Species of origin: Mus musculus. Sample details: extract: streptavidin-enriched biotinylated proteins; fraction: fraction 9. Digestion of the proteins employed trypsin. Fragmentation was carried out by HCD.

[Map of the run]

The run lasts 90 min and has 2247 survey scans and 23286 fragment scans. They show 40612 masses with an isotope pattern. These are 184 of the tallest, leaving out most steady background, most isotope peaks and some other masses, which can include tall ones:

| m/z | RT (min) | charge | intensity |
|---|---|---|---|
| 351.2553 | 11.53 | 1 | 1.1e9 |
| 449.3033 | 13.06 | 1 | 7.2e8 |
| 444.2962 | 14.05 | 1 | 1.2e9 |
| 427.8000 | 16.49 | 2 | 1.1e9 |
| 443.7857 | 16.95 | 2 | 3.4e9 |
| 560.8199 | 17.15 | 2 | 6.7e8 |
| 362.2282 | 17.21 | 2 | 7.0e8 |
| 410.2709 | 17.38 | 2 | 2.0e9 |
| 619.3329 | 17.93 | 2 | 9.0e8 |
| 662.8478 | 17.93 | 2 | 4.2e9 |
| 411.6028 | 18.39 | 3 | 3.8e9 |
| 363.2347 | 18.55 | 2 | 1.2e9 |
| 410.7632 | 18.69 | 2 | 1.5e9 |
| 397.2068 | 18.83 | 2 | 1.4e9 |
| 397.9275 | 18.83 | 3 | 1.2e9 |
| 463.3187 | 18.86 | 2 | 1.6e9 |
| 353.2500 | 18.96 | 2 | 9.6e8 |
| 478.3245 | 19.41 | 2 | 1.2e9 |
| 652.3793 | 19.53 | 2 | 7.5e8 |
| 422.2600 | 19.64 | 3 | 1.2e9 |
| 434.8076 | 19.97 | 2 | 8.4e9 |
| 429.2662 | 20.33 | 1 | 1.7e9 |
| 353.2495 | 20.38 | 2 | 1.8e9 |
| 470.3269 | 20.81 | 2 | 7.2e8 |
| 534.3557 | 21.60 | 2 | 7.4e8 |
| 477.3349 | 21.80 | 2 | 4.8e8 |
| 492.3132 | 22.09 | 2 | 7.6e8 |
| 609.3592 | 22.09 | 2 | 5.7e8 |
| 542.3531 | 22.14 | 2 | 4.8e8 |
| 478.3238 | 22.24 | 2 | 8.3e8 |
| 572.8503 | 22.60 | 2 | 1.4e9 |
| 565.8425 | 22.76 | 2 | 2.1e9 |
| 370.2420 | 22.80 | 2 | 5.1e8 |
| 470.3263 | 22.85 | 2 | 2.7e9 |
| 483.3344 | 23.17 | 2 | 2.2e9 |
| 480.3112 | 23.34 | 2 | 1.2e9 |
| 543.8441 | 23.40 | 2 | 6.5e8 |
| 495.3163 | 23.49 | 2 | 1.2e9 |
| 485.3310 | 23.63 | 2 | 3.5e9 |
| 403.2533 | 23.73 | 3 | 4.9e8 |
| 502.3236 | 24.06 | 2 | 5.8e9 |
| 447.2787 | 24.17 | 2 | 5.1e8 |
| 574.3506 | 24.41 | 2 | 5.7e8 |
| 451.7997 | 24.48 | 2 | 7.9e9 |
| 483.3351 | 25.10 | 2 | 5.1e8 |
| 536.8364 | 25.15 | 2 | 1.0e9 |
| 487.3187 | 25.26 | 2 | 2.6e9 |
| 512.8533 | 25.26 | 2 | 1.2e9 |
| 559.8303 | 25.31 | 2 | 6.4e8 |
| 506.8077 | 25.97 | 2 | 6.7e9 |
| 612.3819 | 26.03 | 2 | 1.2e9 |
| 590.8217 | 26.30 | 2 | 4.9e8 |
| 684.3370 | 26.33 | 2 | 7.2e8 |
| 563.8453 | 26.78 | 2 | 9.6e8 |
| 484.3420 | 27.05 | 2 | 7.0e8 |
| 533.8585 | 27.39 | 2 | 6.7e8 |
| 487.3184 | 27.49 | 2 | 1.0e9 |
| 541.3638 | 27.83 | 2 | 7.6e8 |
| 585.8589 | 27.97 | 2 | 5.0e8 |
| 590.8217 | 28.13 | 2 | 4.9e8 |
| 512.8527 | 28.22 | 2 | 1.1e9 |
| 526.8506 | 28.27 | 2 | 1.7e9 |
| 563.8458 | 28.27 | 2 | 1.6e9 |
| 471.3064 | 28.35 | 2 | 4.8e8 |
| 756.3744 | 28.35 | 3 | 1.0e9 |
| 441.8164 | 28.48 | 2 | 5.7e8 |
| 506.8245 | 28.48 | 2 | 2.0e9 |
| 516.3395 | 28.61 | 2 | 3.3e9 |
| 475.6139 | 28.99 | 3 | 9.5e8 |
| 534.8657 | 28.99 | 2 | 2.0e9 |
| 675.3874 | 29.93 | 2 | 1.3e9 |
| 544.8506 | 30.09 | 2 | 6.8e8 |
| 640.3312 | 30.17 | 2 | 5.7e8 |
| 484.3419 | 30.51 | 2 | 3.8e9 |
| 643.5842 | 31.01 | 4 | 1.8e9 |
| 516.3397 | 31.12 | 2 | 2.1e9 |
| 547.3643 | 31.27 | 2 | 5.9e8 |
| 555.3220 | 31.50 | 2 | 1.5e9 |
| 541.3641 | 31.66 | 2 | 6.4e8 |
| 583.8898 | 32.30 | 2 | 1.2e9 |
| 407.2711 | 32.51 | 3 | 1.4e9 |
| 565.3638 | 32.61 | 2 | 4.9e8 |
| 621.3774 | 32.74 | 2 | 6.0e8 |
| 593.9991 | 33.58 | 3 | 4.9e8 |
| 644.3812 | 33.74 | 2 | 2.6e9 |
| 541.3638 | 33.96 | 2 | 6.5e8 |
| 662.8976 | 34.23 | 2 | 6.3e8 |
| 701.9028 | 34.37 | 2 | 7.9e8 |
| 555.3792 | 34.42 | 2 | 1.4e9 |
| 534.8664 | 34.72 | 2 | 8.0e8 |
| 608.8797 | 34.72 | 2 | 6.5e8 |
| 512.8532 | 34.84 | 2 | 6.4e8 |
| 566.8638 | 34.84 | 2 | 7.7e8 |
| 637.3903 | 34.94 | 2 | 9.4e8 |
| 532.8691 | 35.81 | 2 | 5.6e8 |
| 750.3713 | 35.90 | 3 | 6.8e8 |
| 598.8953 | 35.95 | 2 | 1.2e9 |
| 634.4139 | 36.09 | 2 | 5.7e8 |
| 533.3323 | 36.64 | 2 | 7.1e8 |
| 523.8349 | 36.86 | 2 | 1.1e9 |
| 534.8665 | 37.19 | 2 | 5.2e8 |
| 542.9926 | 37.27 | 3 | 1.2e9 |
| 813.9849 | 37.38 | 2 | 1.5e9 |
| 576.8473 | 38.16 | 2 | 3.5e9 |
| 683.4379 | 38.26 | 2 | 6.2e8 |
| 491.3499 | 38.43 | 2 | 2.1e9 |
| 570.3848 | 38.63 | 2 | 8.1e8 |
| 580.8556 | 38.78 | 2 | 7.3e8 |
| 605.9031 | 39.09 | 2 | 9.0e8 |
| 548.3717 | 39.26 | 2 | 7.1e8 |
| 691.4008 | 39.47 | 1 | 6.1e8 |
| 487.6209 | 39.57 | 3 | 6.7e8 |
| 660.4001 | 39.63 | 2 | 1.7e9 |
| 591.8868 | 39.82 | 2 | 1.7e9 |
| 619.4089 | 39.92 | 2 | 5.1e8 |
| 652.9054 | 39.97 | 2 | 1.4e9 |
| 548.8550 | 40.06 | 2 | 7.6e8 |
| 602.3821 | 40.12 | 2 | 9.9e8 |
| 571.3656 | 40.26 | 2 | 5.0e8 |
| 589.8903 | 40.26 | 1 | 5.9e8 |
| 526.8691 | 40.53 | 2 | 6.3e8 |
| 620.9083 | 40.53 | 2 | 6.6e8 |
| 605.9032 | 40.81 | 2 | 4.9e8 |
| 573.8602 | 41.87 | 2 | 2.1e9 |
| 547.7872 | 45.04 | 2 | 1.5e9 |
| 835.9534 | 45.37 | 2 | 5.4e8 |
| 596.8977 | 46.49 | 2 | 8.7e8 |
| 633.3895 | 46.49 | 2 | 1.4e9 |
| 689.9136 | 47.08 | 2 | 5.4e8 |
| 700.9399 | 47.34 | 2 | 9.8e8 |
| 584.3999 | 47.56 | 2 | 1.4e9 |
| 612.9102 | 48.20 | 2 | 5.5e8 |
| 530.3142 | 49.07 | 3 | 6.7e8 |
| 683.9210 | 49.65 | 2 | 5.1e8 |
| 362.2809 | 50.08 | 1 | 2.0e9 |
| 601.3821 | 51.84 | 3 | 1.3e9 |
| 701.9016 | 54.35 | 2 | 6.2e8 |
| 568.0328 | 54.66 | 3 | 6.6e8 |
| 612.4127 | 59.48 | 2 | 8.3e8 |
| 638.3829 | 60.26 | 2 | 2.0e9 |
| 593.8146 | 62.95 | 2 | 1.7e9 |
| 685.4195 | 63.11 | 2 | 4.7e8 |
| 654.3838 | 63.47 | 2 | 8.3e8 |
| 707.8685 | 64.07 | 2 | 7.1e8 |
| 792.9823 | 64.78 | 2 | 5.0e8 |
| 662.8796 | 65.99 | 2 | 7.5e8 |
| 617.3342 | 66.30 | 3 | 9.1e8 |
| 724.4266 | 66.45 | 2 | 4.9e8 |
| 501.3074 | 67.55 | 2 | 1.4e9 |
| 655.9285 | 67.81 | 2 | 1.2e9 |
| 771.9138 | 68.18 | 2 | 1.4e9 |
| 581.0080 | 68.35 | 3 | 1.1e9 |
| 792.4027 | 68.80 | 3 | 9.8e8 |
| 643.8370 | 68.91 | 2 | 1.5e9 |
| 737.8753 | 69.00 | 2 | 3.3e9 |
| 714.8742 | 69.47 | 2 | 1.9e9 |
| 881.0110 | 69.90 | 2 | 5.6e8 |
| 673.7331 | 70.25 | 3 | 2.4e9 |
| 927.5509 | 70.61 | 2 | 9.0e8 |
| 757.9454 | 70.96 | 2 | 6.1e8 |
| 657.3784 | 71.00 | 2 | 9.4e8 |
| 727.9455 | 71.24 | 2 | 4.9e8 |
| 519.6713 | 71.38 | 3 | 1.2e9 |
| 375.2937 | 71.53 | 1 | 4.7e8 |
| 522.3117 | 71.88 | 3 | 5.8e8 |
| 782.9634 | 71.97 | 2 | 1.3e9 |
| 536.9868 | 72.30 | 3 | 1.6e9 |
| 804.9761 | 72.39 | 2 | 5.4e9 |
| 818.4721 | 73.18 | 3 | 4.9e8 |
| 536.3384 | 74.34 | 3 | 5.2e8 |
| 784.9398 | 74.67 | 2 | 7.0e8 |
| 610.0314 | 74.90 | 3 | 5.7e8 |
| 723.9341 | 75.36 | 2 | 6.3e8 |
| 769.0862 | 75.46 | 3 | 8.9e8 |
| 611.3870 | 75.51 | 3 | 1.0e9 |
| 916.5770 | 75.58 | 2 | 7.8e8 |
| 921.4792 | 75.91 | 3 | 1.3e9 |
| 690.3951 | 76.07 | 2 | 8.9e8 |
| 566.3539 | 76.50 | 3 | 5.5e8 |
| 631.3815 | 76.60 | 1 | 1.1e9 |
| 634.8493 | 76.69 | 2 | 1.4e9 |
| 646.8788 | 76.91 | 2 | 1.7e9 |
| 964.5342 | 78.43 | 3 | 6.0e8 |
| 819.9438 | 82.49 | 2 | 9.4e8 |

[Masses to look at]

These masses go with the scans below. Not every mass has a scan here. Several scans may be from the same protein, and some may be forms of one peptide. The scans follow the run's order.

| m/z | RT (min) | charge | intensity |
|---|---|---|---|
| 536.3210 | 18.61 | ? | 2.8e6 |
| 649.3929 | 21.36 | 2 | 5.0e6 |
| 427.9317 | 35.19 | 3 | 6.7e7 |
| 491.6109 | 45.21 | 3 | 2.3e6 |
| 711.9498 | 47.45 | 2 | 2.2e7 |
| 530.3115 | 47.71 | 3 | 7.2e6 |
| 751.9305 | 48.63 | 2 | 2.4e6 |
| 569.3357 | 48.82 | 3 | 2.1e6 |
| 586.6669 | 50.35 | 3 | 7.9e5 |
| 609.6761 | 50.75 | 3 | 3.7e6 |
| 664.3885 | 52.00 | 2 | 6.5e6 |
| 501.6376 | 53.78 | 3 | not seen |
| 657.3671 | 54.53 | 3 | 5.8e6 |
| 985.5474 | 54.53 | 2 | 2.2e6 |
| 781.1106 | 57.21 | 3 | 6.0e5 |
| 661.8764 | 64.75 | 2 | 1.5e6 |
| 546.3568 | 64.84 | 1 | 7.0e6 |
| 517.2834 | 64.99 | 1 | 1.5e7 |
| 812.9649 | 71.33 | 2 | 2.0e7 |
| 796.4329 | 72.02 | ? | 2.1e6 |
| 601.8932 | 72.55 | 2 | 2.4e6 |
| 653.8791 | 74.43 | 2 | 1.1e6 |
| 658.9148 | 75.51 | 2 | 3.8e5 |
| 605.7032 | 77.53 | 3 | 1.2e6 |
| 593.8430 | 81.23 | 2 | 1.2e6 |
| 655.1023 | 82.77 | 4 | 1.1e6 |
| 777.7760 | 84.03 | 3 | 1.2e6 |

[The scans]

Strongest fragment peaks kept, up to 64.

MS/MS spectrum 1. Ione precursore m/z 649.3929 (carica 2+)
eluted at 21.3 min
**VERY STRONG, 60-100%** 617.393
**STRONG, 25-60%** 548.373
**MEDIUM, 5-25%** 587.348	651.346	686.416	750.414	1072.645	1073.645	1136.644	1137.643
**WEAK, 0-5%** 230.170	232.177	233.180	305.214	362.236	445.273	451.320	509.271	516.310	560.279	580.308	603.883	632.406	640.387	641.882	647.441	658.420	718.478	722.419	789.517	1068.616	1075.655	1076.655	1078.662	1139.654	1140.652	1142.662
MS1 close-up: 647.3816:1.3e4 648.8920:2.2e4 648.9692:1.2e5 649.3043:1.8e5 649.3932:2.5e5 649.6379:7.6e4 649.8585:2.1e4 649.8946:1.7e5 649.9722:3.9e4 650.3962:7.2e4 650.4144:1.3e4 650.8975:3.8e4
Interpreted peaks: prec-64^2 617.393, y(2) 548.373, b(5) 750.414, b(5)-64 686.416, b(4) 651.346, b(4)-64 587.348, y(3) 647.441, y(4) 718.478, b(1) 362.236, y(5) 789.517, b(3) 580.308, intact tag 305.214, b(3)-64 516.310, y(1) 451.320, a(5) 722.419, b(2) 509.271, prec-18^2 640.387, b(2)-64 445.273
Candidate: (tmtpro)-GM(ox)AAVPK(tmtpro) (prob. 99%)
Source protein: Glutamate decarboxylase 1 (Gad1, P48318)

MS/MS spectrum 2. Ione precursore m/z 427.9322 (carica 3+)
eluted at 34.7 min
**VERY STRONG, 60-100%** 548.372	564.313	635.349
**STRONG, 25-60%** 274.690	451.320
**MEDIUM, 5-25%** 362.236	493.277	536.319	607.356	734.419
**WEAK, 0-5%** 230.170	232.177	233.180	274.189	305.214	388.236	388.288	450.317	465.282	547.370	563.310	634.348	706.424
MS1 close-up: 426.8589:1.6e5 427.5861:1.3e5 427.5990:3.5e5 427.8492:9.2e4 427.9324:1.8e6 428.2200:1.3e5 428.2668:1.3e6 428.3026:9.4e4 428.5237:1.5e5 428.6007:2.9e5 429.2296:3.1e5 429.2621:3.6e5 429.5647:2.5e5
Against scan 1, this peptide measures about 16.00 Da lighter. Shared peaks include scan 1's b(1), y(1) and y(2). Moved by the same mass: scan 1's b(2) to 493.277, b(3) to 564.313, b(4) to 635.349, b(5) to 734.419.
Interpreted peaks: b(4) 635.349, y(2) 548.372, b(3) 564.313, y(2)^2 274.690, y(1) 451.320, b(2) 493.277, b(5) 734.419, a(4) 607.356, a(3) 536.319, b(1) 362.236, intact tag 305.214, a(5) 706.424, a(2) 465.282
Candidate: (tmtpro)-GMAAVPK(tmtpro) (prob. 98%)
Source protein: Glutamate decarboxylase 1 (Gad1, P48318)

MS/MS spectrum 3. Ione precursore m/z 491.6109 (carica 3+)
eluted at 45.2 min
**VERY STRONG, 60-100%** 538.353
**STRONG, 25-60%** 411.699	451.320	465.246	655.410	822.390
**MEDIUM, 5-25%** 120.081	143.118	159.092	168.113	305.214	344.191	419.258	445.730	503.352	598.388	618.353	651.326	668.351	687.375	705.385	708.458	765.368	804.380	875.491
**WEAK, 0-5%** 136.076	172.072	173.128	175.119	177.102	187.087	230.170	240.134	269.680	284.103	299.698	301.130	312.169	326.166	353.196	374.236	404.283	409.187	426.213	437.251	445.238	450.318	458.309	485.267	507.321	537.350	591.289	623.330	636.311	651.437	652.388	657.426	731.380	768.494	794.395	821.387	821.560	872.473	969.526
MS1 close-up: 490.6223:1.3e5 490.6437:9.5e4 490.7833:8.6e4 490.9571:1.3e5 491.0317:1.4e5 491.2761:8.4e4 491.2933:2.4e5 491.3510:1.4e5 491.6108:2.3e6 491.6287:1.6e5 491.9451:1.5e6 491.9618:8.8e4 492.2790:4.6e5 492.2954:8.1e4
Interpreted peaks: y(2) 538.353, b(4) 822.390, y(1) 451.320, b(1) 465.246, immonium W 159.092, b(2) 651.326, b(3) 765.368, y(4) 708.458, b(4)-18 804.380, intact tag 305.214, int. NG 172.072, y(3) 651.437, y(2)^2 269.680, a(2) 623.330, a(1) 437.251, int. WN 301.130, a(4) 794.395
Candidate: (tmtpro)-C(cam)WNGISK(tmtpro) (prob. 99%)
Source protein: Glypican-1 (Gpc1, Q9QZF2)

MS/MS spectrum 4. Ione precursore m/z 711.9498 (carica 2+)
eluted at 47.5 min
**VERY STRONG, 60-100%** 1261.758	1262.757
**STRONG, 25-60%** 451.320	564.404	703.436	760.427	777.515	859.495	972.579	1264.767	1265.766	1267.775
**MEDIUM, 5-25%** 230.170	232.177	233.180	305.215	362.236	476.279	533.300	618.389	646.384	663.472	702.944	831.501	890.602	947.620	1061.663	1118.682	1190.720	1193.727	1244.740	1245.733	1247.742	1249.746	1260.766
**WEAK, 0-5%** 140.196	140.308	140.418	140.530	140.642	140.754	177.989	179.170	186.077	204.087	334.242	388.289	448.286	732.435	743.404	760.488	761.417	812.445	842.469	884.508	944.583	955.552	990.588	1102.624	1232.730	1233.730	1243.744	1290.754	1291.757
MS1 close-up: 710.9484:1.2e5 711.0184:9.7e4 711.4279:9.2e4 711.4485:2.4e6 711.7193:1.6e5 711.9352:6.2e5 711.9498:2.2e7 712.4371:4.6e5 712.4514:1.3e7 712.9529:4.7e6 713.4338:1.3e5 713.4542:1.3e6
Interpreted peaks: b(6) 859.495, b(7) 972.579, prec-17^2 703.436, y(1) 451.320, b(5) 760.427, y(4) 777.515, y(2) 564.404, b(4) 646.384, prec-18^2 702.944, a(4) 618.389, b(3) 533.300, y(6) 947.620, y(3) 663.472, b(2) 476.279, a(6) 831.501, b(1) 362.236, intact tag 305.215, y(7) 1061.663, y(5) 890.602, a(7) 944.583, y(4)-17 760.488, b(7)-17 955.552, a(5) 732.435, a(2) 448.286, b(6)-17 842.469, b(5)-17 743.404, a(1) 334.242
Candidate: (tmtpro)-GNGINVLK(tmtpro) (prob. 99%)
Source protein: Mitochondrial adenyl nucleotide antiporter SLC25A23 (Slc25a23, Q6GQS1) (or a close relative)

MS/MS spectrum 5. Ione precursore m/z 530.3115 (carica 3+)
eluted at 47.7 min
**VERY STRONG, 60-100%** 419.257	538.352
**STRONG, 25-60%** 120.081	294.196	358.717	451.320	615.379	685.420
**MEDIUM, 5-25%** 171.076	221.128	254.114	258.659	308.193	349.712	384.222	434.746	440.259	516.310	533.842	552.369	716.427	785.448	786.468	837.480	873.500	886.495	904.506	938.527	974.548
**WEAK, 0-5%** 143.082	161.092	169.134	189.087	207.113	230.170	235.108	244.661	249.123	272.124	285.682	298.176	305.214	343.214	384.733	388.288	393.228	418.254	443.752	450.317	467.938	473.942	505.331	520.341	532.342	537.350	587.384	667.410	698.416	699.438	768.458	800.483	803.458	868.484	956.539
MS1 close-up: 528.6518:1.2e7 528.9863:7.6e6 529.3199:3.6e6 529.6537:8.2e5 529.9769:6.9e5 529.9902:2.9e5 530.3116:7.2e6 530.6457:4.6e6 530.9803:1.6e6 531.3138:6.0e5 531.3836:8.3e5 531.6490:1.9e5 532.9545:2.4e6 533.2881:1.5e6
Interpreted peaks: b(1) 419.257, y(2) 538.352, immonium F 120.081, y(3) 685.420, b(3) 615.379, y(1) 451.320, b(6)-18 886.495, y(6) 974.548, b(4) 716.427, b(5)-18 785.448, y(5) 873.500, y(4) 786.468, b(6) 904.506, int. TF-28 221.128, b(2) 516.310, int. TS-18 171.076, a(3) 587.384, b(5) 803.458, intact tag 305.214, b(4)-18 698.416, y(3)-18 667.410, y(4)-18^2 384.733, int. FS-28 207.113, y(6)-18 956.539, int. PVT 298.176, y(3)^2 343.214, int. TS 189.087, int. TF 249.123, int. FS 235.108, int. TS-28 161.092, y(4)-18 768.458, y(2)-18 520.341
Candidate: (tmtpro)-NPVTSTFSK(tmtpro) (prob. 99%)
Source protein: 5'-AMP-activated protein kinase catalytic subunit alpha-1 (Prkaa1, Q5EG47)

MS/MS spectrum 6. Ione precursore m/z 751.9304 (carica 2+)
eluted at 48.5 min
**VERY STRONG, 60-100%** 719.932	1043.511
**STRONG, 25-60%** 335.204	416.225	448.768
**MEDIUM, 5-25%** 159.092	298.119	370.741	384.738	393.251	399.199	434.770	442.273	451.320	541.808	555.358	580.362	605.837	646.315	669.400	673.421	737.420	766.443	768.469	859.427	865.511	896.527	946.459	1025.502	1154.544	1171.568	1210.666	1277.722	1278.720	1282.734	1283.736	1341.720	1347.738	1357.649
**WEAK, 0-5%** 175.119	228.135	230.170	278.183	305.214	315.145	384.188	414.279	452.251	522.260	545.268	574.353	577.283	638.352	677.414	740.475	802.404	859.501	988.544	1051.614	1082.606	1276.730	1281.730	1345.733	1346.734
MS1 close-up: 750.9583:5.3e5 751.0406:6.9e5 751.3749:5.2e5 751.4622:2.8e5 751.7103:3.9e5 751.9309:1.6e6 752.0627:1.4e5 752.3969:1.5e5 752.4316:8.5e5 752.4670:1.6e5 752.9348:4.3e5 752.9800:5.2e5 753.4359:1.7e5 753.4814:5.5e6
Interpreted peaks: prec-64^2 719.932, immonium W 159.092, y(3) 766.443, y(1) 451.320, b(4)-64 673.421, y(4) 865.511, b(4) 737.420, y(2) 580.362, intact tag 305.214, y(6) 1051.614, b(6)-64 988.544, b(3) 638.352, b(3)-64 574.353, b(5)-64 859.501, b(1) 452.251
Candidate: (tmtpro)-M(ox)SVVWEK(tmtpro) (prob. 90%)
Source protein: Dihydropyrimidinase-related protein 4 (Dpysl4, O35098)

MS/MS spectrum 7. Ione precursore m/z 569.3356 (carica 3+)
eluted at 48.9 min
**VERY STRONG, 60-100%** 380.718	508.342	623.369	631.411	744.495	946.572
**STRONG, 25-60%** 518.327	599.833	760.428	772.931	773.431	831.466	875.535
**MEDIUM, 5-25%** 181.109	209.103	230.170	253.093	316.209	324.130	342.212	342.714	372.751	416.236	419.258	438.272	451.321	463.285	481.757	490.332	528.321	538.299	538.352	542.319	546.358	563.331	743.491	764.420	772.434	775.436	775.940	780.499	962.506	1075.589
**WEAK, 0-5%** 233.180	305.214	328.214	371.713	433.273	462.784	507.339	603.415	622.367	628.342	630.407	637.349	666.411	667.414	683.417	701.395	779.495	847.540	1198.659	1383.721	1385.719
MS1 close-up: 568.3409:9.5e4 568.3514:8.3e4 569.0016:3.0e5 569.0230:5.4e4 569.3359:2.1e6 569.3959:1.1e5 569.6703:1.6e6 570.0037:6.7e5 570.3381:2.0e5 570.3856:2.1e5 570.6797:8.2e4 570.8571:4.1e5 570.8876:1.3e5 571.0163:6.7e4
Interpreted peaks: y(3) 623.369, b(4) 744.495, b(6) 946.572, y(2) 508.342, b(3) 631.411, y(4)^2 380.718, y(4) 760.428, b(5) 875.535, b(2) 518.327, b(8)^2 599.833, y(5) 831.466, y(5)^2 416.236, y(6) 962.506, int. HD 253.093, b(1) 419.258, y(1) 451.321, prec-18^3 563.331, y(6)^2 481.757, b(7)^2 542.319, int. AH 209.103, y(7) 1075.589, int. AH-28 181.109, int. AHD 324.130, y(7)^2 538.299, a(2) 490.332, intact tag 305.214, y(4)-18^2 371.713, b(8) 1198.659, b(9)^2 628.342, a(3) 603.415, a(5) 847.540
Candidate: (tmtpro)-NVILMAHDGK(tmtpro) (prob. 99%)
Source protein: WD repeat-containing protein 7 (Wdr7, Q920I9)

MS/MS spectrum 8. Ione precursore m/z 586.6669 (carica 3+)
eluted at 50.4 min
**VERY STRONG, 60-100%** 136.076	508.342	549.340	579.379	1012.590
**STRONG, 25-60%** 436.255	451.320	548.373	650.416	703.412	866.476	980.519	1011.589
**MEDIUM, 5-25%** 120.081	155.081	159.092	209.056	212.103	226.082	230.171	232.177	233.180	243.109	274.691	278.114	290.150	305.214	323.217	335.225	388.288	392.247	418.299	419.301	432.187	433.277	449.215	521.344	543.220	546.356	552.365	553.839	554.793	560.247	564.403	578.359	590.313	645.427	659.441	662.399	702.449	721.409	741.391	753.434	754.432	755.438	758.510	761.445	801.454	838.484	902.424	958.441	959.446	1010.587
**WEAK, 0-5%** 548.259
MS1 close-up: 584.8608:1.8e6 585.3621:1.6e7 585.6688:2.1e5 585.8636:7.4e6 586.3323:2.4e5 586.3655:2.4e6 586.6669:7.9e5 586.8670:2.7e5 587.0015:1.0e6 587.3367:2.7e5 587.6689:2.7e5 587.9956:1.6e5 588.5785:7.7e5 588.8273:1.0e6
Interpreted peaks: b(2) 549.340, y(3) 579.379, y(2) 508.342, immonium Y 136.076, y(1) 451.320, y(4) 650.416, b(4) 703.412, b(5) 866.476, b(1) 436.255, b(6) 980.519, int. PGYN 432.187, int. NQ 243.109, int. PG 155.081, intact tag 305.214, int. PGYNQ 560.247, a(5) 838.484, int. YN 278.114, a(2) 521.344, y(5)-17 761.445
Candidate: (tmtpro)-MLPGYNQAAGK(tmtpro) (prob. 99%)
Source protein: WD repeat-containing protein 7 (Wdr7, Q920I9)

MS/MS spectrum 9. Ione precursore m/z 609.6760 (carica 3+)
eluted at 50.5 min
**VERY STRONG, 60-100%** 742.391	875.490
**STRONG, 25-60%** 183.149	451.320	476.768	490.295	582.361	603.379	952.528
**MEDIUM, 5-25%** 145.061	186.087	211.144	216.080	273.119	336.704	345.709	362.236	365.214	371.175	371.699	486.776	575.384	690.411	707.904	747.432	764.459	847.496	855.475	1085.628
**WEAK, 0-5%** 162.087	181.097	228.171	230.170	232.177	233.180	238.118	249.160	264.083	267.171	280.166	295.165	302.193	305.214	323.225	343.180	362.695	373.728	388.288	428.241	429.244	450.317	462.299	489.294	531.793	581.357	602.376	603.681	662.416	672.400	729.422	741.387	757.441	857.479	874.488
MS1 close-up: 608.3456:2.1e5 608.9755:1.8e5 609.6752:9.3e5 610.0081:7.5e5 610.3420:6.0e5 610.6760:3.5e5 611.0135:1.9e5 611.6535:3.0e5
Interpreted peaks: b(6) 875.490, y(3) 742.391, y(1) 451.320, y(2) 582.361, y(5) 952.528, b(3) 603.379, b(2) 490.295, int. PL-28 183.149, y(5)^2 476.768, b(4) 690.411, a(6) 847.496, b(5) 747.432, int. PL 211.144, int. PLC(cam) 371.175, y(4) 855.475, y(3)^2 371.699, int. SGQ 273.119, int. SG 145.061, int. GQ 186.087, b(8) 1085.628, b(1) 362.236, a(3) 575.384, intact tag 305.214, b(5)-18 729.422, a(2) 462.299, b(4)-18 672.400, b(6)-18 857.479, y(4)^2 428.241, a(4) 662.416
Candidate: (tmtpro)-GQLSGQPLC(cam)MK(tmtpro) (prob. 99%)
Source protein: Choline O-acetyltransferase (Chat, Q03059)

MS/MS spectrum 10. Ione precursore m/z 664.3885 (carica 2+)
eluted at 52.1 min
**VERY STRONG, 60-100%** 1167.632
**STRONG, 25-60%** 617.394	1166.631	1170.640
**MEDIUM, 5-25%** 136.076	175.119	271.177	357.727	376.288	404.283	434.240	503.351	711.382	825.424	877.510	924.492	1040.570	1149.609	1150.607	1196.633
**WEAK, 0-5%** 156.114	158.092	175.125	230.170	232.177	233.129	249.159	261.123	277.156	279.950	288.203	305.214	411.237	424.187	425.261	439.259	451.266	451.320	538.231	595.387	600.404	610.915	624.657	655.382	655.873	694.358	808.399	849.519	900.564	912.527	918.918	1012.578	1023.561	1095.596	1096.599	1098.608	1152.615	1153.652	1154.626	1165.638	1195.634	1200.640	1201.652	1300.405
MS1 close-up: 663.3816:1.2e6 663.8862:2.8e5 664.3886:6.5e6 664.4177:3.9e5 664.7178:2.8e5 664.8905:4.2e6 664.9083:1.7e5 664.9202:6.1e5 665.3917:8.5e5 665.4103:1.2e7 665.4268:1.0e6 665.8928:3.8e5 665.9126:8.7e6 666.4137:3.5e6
Interpreted peaks: b(3) 617.394, y(1) 175.119, y(7) 924.492, b(1) 404.283, b(5) 877.510, y(5) 711.382, immonium Y 136.076, b(6) 1040.570, y(6) 825.424, b(2) 503.351, a(1) 376.288, y(2)-17 271.177, y(3)-17 434.240, intact tag 305.214, b(7) 1153.652, int. PYY 424.187, a(5) 849.519, y(5)-17 694.358, y(6)-17 808.399, y(1)-17 158.092, prec-18^2 655.382, y(2) 288.203, prec-17^2 655.873, a(6) 1012.578, y(3) 451.266, int. NPYY 538.231
Candidate: (tmtpro)-VVNPYYLR (prob. 99%)
Source protein: 5'-AMP-activated protein kinase catalytic subunit alpha-1 (Prkaa1, Q5EG47)

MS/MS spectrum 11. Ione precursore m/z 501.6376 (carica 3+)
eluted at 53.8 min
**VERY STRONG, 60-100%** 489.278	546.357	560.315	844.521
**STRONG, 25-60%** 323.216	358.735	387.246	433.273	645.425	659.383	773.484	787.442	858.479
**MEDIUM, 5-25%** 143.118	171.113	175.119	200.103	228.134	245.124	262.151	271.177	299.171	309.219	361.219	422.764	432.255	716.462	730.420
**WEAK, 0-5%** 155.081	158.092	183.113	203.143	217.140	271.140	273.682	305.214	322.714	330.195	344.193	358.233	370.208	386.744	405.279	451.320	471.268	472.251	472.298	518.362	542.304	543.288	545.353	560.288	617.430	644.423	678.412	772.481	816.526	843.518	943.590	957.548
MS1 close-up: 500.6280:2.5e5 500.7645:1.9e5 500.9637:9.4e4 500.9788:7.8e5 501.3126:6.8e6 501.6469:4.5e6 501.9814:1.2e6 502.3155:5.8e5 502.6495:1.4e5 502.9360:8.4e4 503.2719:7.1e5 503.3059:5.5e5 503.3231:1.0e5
Interpreted peaks: y(6) 560.315, y(5) 489.278, b(2) 546.357, b(6) 844.521, y(10) 858.479, b(3) 645.425, b(5) 773.484, b(1) 433.273, y(7) 659.383, y(9) 787.442, b(4) 716.462, y(1) 175.119, int. VA-28 143.118, y(8) 730.420, y(4) 432.255, int. VAG 228.134, int. AGA 200.103, int. VA 171.113, y(3) 361.219, y(2)-17 245.124, int. VAGA 299.171, y(2) 262.151, a(6) 816.526, a(2) 518.362, a(3) 617.430, y(3)-17 344.193, y(1)-17 158.092, b(7) 943.590, y(7)^2 330.195, y(6)-18 542.304, y(11) 957.548, y(6)-17 543.288, y(5)-18 471.268, y(5)-17 472.251, a(1) 405.279, intact tag 305.214
Candidate: (tmtpro)-QLVAGAVAGAVSR (prob. 99%)
Source protein: Mitochondrial adenyl nucleotide antiporter SLC25A23 (Slc25a23, Q6GQS1)

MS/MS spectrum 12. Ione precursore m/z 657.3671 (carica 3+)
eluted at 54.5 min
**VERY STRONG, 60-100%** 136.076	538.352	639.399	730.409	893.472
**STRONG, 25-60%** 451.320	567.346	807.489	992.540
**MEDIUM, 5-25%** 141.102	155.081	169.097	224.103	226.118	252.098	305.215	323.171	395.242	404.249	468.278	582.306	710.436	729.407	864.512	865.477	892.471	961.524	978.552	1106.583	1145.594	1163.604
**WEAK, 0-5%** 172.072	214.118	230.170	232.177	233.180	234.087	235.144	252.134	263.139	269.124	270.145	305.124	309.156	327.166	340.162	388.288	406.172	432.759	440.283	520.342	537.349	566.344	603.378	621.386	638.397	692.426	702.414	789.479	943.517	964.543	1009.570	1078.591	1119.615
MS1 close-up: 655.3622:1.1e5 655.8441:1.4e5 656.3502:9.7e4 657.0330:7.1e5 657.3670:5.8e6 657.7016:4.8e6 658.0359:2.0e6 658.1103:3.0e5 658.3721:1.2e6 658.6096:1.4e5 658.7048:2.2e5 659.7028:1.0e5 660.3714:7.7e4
Interpreted peaks: b(4) 893.472, b(3) 730.409, y(2) 538.352, y(3) 639.399, immonium Y 136.076, b(5) 992.540, y(1) 451.320, b(2) 567.346, y(5) 807.489, y(4) 710.436, b(7) 1163.604, b(6) 1106.583, b(1) 468.278, y(5)^2 404.249, y(6) 864.512, a(4) 865.477, y(7) 978.552, int. PA-28 141.102, int. PA 169.097, y(5)-18^2 395.242, int. GP 155.081, y(7)-17 961.524, int. GPA 226.118, b(7)-18 1145.594, intact tag 305.215, int. PAT-18 252.134, int. NG 172.072, y(4)-18 692.426, a(3) 702.414, int. GPAT 327.166, int. PAT 270.145, y(6)^2 432.759, int. VN 214.118, y(5)-18 789.479, a(1) 440.283, a(6) 1078.591, int. NGPA 340.162, int. NGP 269.124, int. VY-28 235.144, int. VY 263.139, a(5) 964.543, y(3)-18 621.386, y(2)-18 520.342
Candidate: (tmtpro)-YVYYVNGPATSK(tmtpro) (prob. 99%)
Source protein: Dihydroxyacetone phosphate acyltransferase (Gnpat, P98192)

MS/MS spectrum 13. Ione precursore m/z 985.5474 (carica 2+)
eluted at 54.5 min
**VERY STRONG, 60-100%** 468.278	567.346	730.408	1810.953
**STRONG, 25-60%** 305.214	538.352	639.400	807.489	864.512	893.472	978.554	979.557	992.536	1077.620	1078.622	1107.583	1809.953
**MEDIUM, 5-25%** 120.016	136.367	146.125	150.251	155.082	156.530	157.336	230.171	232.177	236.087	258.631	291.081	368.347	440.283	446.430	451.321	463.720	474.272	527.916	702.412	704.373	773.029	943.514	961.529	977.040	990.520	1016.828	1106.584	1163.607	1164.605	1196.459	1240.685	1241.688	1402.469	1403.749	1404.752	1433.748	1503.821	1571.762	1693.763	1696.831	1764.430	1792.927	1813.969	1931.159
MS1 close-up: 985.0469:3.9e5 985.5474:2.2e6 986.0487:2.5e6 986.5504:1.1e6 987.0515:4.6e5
Same neutral mass as scan 12, at another charge and at about the same time. The peaks in common include that scan's b(6), b(7), y(1), y(2), y(3), y(5), y(6) and y(7).
Interpreted peaks: b(1) 468.278, b(3) 730.408, b(2) 567.346, y(6) 864.512, b(4) 893.472, y(7) iso1 979.557, y(5) 807.489, y(7) 978.554, b(5) 992.536, intact tag 305.214, b(6) iso1 1107.583, y(2) 538.352, y(8) iso1 1078.622, y(3) 639.400, y(8) 1077.620, b(6) 1106.584, a(1) 440.283, y(1) 451.321, prec-17^2 977.040, b(7) iso1 1164.605, b(7) 1163.607, a(3) 702.412, y(10) 1403.749, y(9) 1240.685, y(7)-17 961.529, int. GP 155.082
Candidate: (tmtpro)-YVYYVNGPATSK(tmtpro) (prob. 99%)
Source protein: Dihydroxyacetone phosphate acyltransferase (Gnpat, P98192)

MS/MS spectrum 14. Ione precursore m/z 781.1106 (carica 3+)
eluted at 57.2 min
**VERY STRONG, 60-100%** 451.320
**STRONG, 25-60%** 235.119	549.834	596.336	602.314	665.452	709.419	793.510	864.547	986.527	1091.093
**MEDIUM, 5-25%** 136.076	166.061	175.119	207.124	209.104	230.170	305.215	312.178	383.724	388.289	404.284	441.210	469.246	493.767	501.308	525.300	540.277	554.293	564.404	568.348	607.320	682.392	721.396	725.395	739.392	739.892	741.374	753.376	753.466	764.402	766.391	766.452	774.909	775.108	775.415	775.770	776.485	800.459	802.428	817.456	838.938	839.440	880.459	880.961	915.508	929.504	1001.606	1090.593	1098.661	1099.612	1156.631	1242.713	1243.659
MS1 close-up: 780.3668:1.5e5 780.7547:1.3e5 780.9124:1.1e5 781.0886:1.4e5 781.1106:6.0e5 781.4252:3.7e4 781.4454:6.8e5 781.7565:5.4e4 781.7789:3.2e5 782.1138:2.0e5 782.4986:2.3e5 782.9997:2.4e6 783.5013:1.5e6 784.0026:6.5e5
Interpreted peaks: y(1) 451.320, y(5) 864.547, y(7)^2 549.834, b(4) 709.419, b(7) 986.527, y(3) 665.452, int. PH 235.119, y(4) 793.510, b(3) 596.336, b(12)^2 iso1 739.892, b(10) 1243.659, b(12)^2 739.392, y(2) 564.404, immonium Y 136.076, int. PH-28 207.124, b(6) 929.504, y(7) 1098.661, b(14)^2 iso1 839.440, intact tag 305.215, b(8) 1099.612, b(9) 1156.631, b(13)^2 iso1 775.415, b(14)^2 838.938, y(6) 1001.606, y(9) 1242.713, y(4)-17 776.485, b(2) 525.300, b(13)^2 774.909, b(15)-18^2 iso1 880.961, prec-18^3 775.108, y(6)^2 501.308, b(15)-18^2 880.459, int. HA 209.104
Candidate: (tmtpro)-GYAIGYGIGSPHAQTIK(tmtpro) (prob. 99%)
Source protein: Neogenin (Neo1, P97798)

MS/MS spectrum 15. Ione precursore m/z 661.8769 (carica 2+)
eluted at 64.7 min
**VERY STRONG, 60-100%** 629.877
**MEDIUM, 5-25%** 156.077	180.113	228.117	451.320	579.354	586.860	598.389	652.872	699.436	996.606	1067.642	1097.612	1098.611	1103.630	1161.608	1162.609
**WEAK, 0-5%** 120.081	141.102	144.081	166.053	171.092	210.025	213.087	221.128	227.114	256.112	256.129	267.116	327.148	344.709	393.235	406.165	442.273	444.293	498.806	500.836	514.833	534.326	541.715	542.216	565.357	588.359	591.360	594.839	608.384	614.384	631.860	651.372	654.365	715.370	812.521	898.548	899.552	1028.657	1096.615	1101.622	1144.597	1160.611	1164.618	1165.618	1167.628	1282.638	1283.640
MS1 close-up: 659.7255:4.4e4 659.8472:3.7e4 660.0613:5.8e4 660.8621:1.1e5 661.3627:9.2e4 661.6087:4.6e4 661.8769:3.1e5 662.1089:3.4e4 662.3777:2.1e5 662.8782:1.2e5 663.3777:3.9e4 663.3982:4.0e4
Interpreted peaks: no ion series assigned
Candidate: unknown

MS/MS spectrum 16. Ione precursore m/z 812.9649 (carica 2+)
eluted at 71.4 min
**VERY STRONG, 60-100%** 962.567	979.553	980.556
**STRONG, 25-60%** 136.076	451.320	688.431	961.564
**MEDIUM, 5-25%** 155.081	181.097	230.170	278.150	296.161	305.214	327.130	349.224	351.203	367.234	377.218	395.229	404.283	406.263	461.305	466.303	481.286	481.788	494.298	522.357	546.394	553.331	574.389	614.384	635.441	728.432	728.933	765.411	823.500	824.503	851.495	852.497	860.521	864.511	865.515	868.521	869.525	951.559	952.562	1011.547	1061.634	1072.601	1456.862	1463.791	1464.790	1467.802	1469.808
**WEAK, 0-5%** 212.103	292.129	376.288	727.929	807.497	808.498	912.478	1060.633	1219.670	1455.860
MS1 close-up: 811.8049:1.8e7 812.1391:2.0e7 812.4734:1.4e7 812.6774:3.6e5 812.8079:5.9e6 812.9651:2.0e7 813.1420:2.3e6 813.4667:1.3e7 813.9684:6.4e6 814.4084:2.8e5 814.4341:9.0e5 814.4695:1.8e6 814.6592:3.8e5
Interpreted peaks: y(1) 451.320, immonium Y 136.076, y(6) 1072.601, y(2) 614.384, b(4) 765.411, intact tag 305.214, y(4) 860.521, b(1) 406.263, b(2) 553.331, b(6) 1011.547, b(5) 912.478, y(7) 1219.670
Candidate: (tmtpro)-TFPDFVYK(tmtpro) (prob. 90%)
Source protein: Dihydropyrimidinase-related protein 4 (Dpysl4, O35098)

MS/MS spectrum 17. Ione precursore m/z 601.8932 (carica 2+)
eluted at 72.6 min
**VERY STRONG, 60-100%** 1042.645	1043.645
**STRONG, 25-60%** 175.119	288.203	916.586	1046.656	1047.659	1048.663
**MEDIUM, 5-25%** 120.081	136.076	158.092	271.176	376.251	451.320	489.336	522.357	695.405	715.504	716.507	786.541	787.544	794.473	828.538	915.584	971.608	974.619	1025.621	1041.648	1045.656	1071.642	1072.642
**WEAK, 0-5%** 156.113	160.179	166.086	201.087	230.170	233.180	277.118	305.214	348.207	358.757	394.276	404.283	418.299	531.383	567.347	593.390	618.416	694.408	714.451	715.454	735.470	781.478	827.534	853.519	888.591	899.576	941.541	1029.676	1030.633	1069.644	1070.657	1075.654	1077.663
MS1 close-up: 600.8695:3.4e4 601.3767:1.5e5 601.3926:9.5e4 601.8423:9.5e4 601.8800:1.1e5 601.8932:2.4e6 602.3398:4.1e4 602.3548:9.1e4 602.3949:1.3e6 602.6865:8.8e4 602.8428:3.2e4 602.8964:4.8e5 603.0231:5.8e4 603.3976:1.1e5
Interpreted peaks: y(2) 288.203, y(1) 175.119, b(6) 915.584, b(4) 715.504, b(1) 376.251, b(2) 489.336, b(5) 786.541, y(2)-17 271.176, y(1)-17 158.092, intact tag 305.214, y(7) 827.534, y(6) 714.451
Candidate: (tmtpro)-ALLLAELR (prob. 99%)
Source protein: WD repeat-containing protein 7 (Wdr7, Q920I9)

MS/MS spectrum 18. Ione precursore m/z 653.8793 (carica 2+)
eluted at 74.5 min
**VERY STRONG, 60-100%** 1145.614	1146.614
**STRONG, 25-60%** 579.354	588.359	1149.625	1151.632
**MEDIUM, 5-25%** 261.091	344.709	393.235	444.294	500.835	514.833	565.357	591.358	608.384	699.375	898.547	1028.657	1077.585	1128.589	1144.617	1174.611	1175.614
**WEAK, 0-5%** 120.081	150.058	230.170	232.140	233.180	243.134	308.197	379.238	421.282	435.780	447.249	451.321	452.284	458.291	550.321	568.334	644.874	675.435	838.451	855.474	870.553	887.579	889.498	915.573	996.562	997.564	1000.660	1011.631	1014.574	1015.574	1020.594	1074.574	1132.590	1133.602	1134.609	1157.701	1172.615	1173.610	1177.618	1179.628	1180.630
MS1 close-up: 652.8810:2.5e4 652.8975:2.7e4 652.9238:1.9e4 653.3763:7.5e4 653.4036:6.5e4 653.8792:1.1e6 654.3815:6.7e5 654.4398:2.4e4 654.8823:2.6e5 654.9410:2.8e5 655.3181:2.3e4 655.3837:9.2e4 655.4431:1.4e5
Interpreted peaks: b(7)^2 579.354, y(6) 699.375, b(2)-17 591.358, b(6)^2 514.833, b(5)-17 898.547, y(2)-18 261.091, b(4)-17^2 393.235, b(6) 1028.657, b(2) 608.384, y(1) 150.058, b(6)-17 1011.631, prec-18^2 644.874, b(5)^2 458.291, b(1) 452.284, y(7) 855.474, b(5) 915.573, a(6) 1000.660, int. PPLL 421.282, immonium F 120.081, a(5) 887.579, int. PPLLE 550.321, b(7) 1157.701, int. PPL 308.197, y(7)-17 838.451
Candidate: (tmtpro)-FRPPLLEM (prob. 95%)
Source protein: WD repeat-containing protein 7 (Wdr7, Q920I9)

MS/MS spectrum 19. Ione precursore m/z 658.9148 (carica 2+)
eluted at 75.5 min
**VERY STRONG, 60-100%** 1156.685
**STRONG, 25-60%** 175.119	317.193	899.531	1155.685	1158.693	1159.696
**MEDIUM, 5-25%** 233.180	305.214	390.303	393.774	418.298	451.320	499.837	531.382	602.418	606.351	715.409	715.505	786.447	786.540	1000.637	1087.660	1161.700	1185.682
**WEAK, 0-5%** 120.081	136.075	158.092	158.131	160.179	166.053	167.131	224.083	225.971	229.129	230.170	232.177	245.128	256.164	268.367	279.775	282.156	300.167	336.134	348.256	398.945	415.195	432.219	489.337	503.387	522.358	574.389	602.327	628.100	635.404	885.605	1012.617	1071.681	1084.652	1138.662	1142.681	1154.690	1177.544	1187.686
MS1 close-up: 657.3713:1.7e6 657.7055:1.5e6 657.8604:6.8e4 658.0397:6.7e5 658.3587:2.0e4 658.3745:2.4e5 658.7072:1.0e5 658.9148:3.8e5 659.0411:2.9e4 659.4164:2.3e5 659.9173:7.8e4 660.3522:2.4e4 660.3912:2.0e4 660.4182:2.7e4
Interpreted peaks: y(3) 317.193, y(9) 899.531, y(1) 175.119, b(1) 418.298, b(7) 1000.637, b(5) 786.540, b(3) 602.418, intact tag 305.214, b(4) 715.505, a(1) 390.303, y(8) 786.447, b(2) 531.382, y(7) 715.409, y(1)-17 158.092, b(8) 1071.681, y(4) 432.219, y(3)-17 300.167, b(6) 885.605, y(2)-17 229.129, y(6) 602.327, a(2) 503.387, y(4)-17 415.195, int. ALA 256.164
Candidate: (tmtpro)-ILALAVDAAR (prob. 99%)
Source protein: Methylmalonyl-CoA mutase, mitochondrial (Mmut, P16332)

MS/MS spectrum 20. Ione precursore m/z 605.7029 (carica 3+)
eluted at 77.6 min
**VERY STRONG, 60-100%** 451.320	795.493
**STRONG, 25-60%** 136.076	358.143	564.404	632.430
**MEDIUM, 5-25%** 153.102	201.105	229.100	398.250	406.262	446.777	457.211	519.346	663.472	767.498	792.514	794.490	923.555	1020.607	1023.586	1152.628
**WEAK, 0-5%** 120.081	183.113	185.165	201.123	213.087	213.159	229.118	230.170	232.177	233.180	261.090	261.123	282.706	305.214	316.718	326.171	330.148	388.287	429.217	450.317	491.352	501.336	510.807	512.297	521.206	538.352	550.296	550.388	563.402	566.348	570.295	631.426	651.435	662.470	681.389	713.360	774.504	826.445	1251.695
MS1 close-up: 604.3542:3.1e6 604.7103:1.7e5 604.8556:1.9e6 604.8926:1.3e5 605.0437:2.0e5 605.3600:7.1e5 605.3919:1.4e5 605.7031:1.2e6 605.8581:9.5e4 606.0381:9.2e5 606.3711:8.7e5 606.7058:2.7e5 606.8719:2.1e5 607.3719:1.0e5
Interpreted peaks: b(4) 795.493, y(1) 451.320, y(2) 564.404, b(3) 632.430, int. PME 358.143, immonium Y 136.076, y(3) 663.472, b(2) 519.346, y(4) 792.514, int. PM 229.100, int. PM-28 201.105, b(7) 1152.628, y(6) 1020.607, b(1) 406.262, a(4) 767.498, b(6) 1023.586, y(5) 923.555, int. PMEV 457.211, int. YPME 521.206, y(6)^2 510.807, intact tag 305.214, int. EV-28 201.123, y(4)-18 774.504, int. ME 261.090, a(2) 491.352, int. VL-28 185.165, y(2)^2 282.706, b(8) 1251.695, b(2)-18 501.336, int. EV 229.118, int. VL 213.159, int. YP 261.123, int. PMEVL 570.295
Candidate: (tmtpro)-TIIYPMEVLK(tmtpro) (prob. 99%)
Source protein: Mitochondrial adenyl nucleotide antiporter SLC25A23 (Slc25a23, Q6GQS1)

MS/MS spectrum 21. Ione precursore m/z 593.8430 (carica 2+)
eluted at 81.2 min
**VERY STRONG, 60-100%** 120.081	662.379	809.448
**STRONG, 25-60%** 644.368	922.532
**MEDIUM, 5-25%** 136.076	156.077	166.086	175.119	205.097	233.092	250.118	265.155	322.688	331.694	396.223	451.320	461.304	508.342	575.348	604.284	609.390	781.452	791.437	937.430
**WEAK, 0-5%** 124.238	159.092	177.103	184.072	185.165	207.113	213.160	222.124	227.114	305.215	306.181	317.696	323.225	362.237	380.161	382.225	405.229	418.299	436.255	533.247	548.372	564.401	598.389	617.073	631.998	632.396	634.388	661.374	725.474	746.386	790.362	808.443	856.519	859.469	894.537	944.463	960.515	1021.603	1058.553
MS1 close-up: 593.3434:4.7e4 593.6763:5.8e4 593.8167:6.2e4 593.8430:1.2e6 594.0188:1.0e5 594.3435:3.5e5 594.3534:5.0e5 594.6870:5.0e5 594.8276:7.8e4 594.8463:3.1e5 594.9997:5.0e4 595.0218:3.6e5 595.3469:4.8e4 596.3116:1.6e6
Interpreted peaks: immonium F 120.081, b(5) 809.448, b(4) 662.379, b(6) 922.532, b(4)-18 644.368, b(3) 575.348, b(5)-18 791.437, a(5) 781.452, y(2) 265.155, y(1) 166.086, b(2) 461.304, a(6) 894.537, int. LV 213.160, b(1) 362.237, int. LV-28 185.165, a(4) 634.388, b(7) 1021.603, intact tag 305.215
Candidate: (tmtpro)-GVNSFLVF (prob. 99%)
Source protein: Dihydropyrimidinase-related protein 4 (Dpysl4, O35098)

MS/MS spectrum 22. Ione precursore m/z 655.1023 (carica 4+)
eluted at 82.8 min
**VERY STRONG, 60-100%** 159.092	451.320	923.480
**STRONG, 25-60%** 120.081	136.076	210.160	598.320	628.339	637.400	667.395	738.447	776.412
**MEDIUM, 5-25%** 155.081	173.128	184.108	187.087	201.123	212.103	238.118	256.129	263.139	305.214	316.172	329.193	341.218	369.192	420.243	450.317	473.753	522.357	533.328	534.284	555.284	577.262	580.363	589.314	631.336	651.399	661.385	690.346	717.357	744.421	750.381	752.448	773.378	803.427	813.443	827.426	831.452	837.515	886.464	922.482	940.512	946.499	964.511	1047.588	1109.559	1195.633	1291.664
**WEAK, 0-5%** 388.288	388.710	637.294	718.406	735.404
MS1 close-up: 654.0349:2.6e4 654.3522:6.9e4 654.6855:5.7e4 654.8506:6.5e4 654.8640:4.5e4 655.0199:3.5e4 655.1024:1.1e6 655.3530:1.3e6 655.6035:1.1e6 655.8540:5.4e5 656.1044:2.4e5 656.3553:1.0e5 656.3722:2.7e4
Interpreted peaks: y(1) 451.320, immonium W 159.092, b(5) 923.480, b(4) 776.412, immonium F 120.081, y(8)^2 598.320, y(3) 667.395, y(4) 827.426, b(6) 1109.559, y(2) 580.363, int. PGT 256.129, b(2) 533.328, int. PGT-18 238.118, b(3) 661.385, y(8) 1195.633, y(8)-18^2 589.314, b(1) 420.243, int. PG 155.081, b(8)-18 1291.664, int. IS 201.123, y(5) 940.512, int. IS-28 173.128, intact tag 305.214
Candidate: (tmtpro)-DIQDFWISLPGTLC(cam)SEK(tmtpro) (prob. 99%)
Source protein: Glypican-1 (Gpc1, Q9QZF2)

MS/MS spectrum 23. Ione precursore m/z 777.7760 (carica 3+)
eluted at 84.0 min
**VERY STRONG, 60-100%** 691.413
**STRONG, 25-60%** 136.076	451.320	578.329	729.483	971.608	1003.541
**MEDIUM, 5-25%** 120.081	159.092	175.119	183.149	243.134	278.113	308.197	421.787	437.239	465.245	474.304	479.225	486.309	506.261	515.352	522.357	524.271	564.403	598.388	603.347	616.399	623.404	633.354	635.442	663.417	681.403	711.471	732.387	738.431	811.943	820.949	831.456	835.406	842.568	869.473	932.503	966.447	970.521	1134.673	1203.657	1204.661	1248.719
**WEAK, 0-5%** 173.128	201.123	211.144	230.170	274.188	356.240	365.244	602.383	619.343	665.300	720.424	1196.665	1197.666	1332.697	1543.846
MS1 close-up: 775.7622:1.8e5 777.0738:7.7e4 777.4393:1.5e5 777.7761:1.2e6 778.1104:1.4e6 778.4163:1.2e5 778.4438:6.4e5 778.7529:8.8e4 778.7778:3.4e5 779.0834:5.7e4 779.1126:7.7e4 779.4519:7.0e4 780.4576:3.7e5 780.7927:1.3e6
Interpreted peaks: y(1) 451.320, b(6) 971.608, b(4) 729.483, immonium Y 136.076, y(4) 738.431, b(5) 842.568, y(2) 522.357, b(3) 616.399, y(5) 869.473, y(6) 970.521, y(3) 623.404, b(7) 1134.673, b(3)-18 598.388, b(8) 1248.719, b(2) 515.352, b(4)-18 711.471, y(4)-18 720.424
Candidate: (tmtpro)-PLTLLEYNLTMDTAK(tmtpro) (prob. 99%)
Source protein: WD repeat-containing protein 7 (Wdr7, Q920I9)

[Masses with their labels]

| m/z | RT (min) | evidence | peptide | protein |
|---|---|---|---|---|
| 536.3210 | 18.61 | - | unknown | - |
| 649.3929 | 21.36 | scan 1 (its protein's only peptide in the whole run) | (tmtpro)-GM(ox)AAVPK(tmtpro) | Gad1 (rests on one peptide) |
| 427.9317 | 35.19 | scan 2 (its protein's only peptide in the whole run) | (tmtpro)-GMAAVPK(tmtpro) | Gad1 (rests on one peptide) |
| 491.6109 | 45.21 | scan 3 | (tmtpro)-C(cam)WNGISK(tmtpro) | Gpc1 |
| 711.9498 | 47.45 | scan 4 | (tmtpro)-GNGINVLK(tmtpro) | Slc25a23 (or a close relative) |
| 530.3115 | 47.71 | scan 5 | (tmtpro)-NPVTSTFSK(tmtpro) | Prkaa1 |
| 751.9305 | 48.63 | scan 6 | (tmtpro)-M(ox)SVVWEK(tmtpro) | Dpysl4 |
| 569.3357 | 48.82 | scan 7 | (tmtpro)-NVILMAHDGK(tmtpro) | Wdr7 |
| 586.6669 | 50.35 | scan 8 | (tmtpro)-MLPGYNQAAGK(tmtpro) | Wdr7 |
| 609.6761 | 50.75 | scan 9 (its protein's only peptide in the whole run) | (tmtpro)-GQLSGQPLC(cam)MK(tmtpro) | Chat (rests on one peptide) |
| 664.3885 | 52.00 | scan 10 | (tmtpro)-VVNPYYLR | Prkaa1 |
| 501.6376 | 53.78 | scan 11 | (tmtpro)-QLVAGAVAGAVSR | Slc25a23 |
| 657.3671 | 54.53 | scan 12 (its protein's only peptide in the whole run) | (tmtpro)-YVYYVNGPATSK(tmtpro) | Gnpat (rests on one peptide) |
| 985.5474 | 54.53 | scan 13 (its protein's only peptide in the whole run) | (tmtpro)-YVYYVNGPATSK(tmtpro) | Gnpat (rests on one peptide) |
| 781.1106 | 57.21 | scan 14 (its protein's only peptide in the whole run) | (tmtpro)-GYAIGYGIGSPHAQTIK(tmtpro) | Neo1 (rests on one peptide) |
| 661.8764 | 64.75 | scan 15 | unknown | - |
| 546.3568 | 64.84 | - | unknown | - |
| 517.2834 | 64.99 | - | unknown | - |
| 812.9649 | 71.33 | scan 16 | (tmtpro)-TFPDFVYK(tmtpro) | Dpysl4 |
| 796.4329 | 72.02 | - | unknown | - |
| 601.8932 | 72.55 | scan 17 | (tmtpro)-ALLLAELR | Wdr7 |
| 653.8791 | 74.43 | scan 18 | (tmtpro)-FRPPLLEM | Wdr7 |
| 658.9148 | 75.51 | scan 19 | (tmtpro)-ILALAVDAAR | Mmut |
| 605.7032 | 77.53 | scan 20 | (tmtpro)-TIIYPMEVLK(tmtpro) | Slc25a23 |
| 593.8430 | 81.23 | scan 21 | (tmtpro)-GVNSFLVF | Dpysl4 |
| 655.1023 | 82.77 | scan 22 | (tmtpro)-DIQDFWISLPGTLC(cam)SEK(tmtpro) | Gpc1 |
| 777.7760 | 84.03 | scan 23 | (tmtpro)-PLTLLEYNLTMDTAK(tmtpro) | Wdr7 |

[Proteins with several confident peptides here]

- Scans 3 and 22: 2 peptides of Glypican-1 (Gpc1, Q9QZF2). These scans cover residues 387-403 and 414-420 of its 557 residues.
- Scans 4, 11 and 20: 3 peptides of Mitochondrial adenyl nucleotide antiporter SLC25A23 (Slc25a23, Q6GQS1). These scans cover residues 187-199, 243-250 and 294-303 of its 467 residues. 1 of the peptides could also come from a close relative.
- Scans 5 and 10: 2 peptides of 5'-AMP-activated protein kinase catalytic subunit alpha-1 (Prkaa1, Q5EG47). These scans cover residues 437-444 and 449-457 of its 559 residues.
- Scans 6, 16 and 21: 3 peptides of Dihydropyrimidinase-related protein 4 (Dpysl4, O35098). These scans cover residues 160-167, 362-368 and 473-480 of its 572 residues.
- Scans 7, 8, 17, 18 and 23: 5 peptides of WD repeat-containing protein 7 (Wdr7, Q920I9). These scans cover residues 787-801, 847-857, 1003-1010, 1028-1035 and 1474-1483 of its 1489 residues.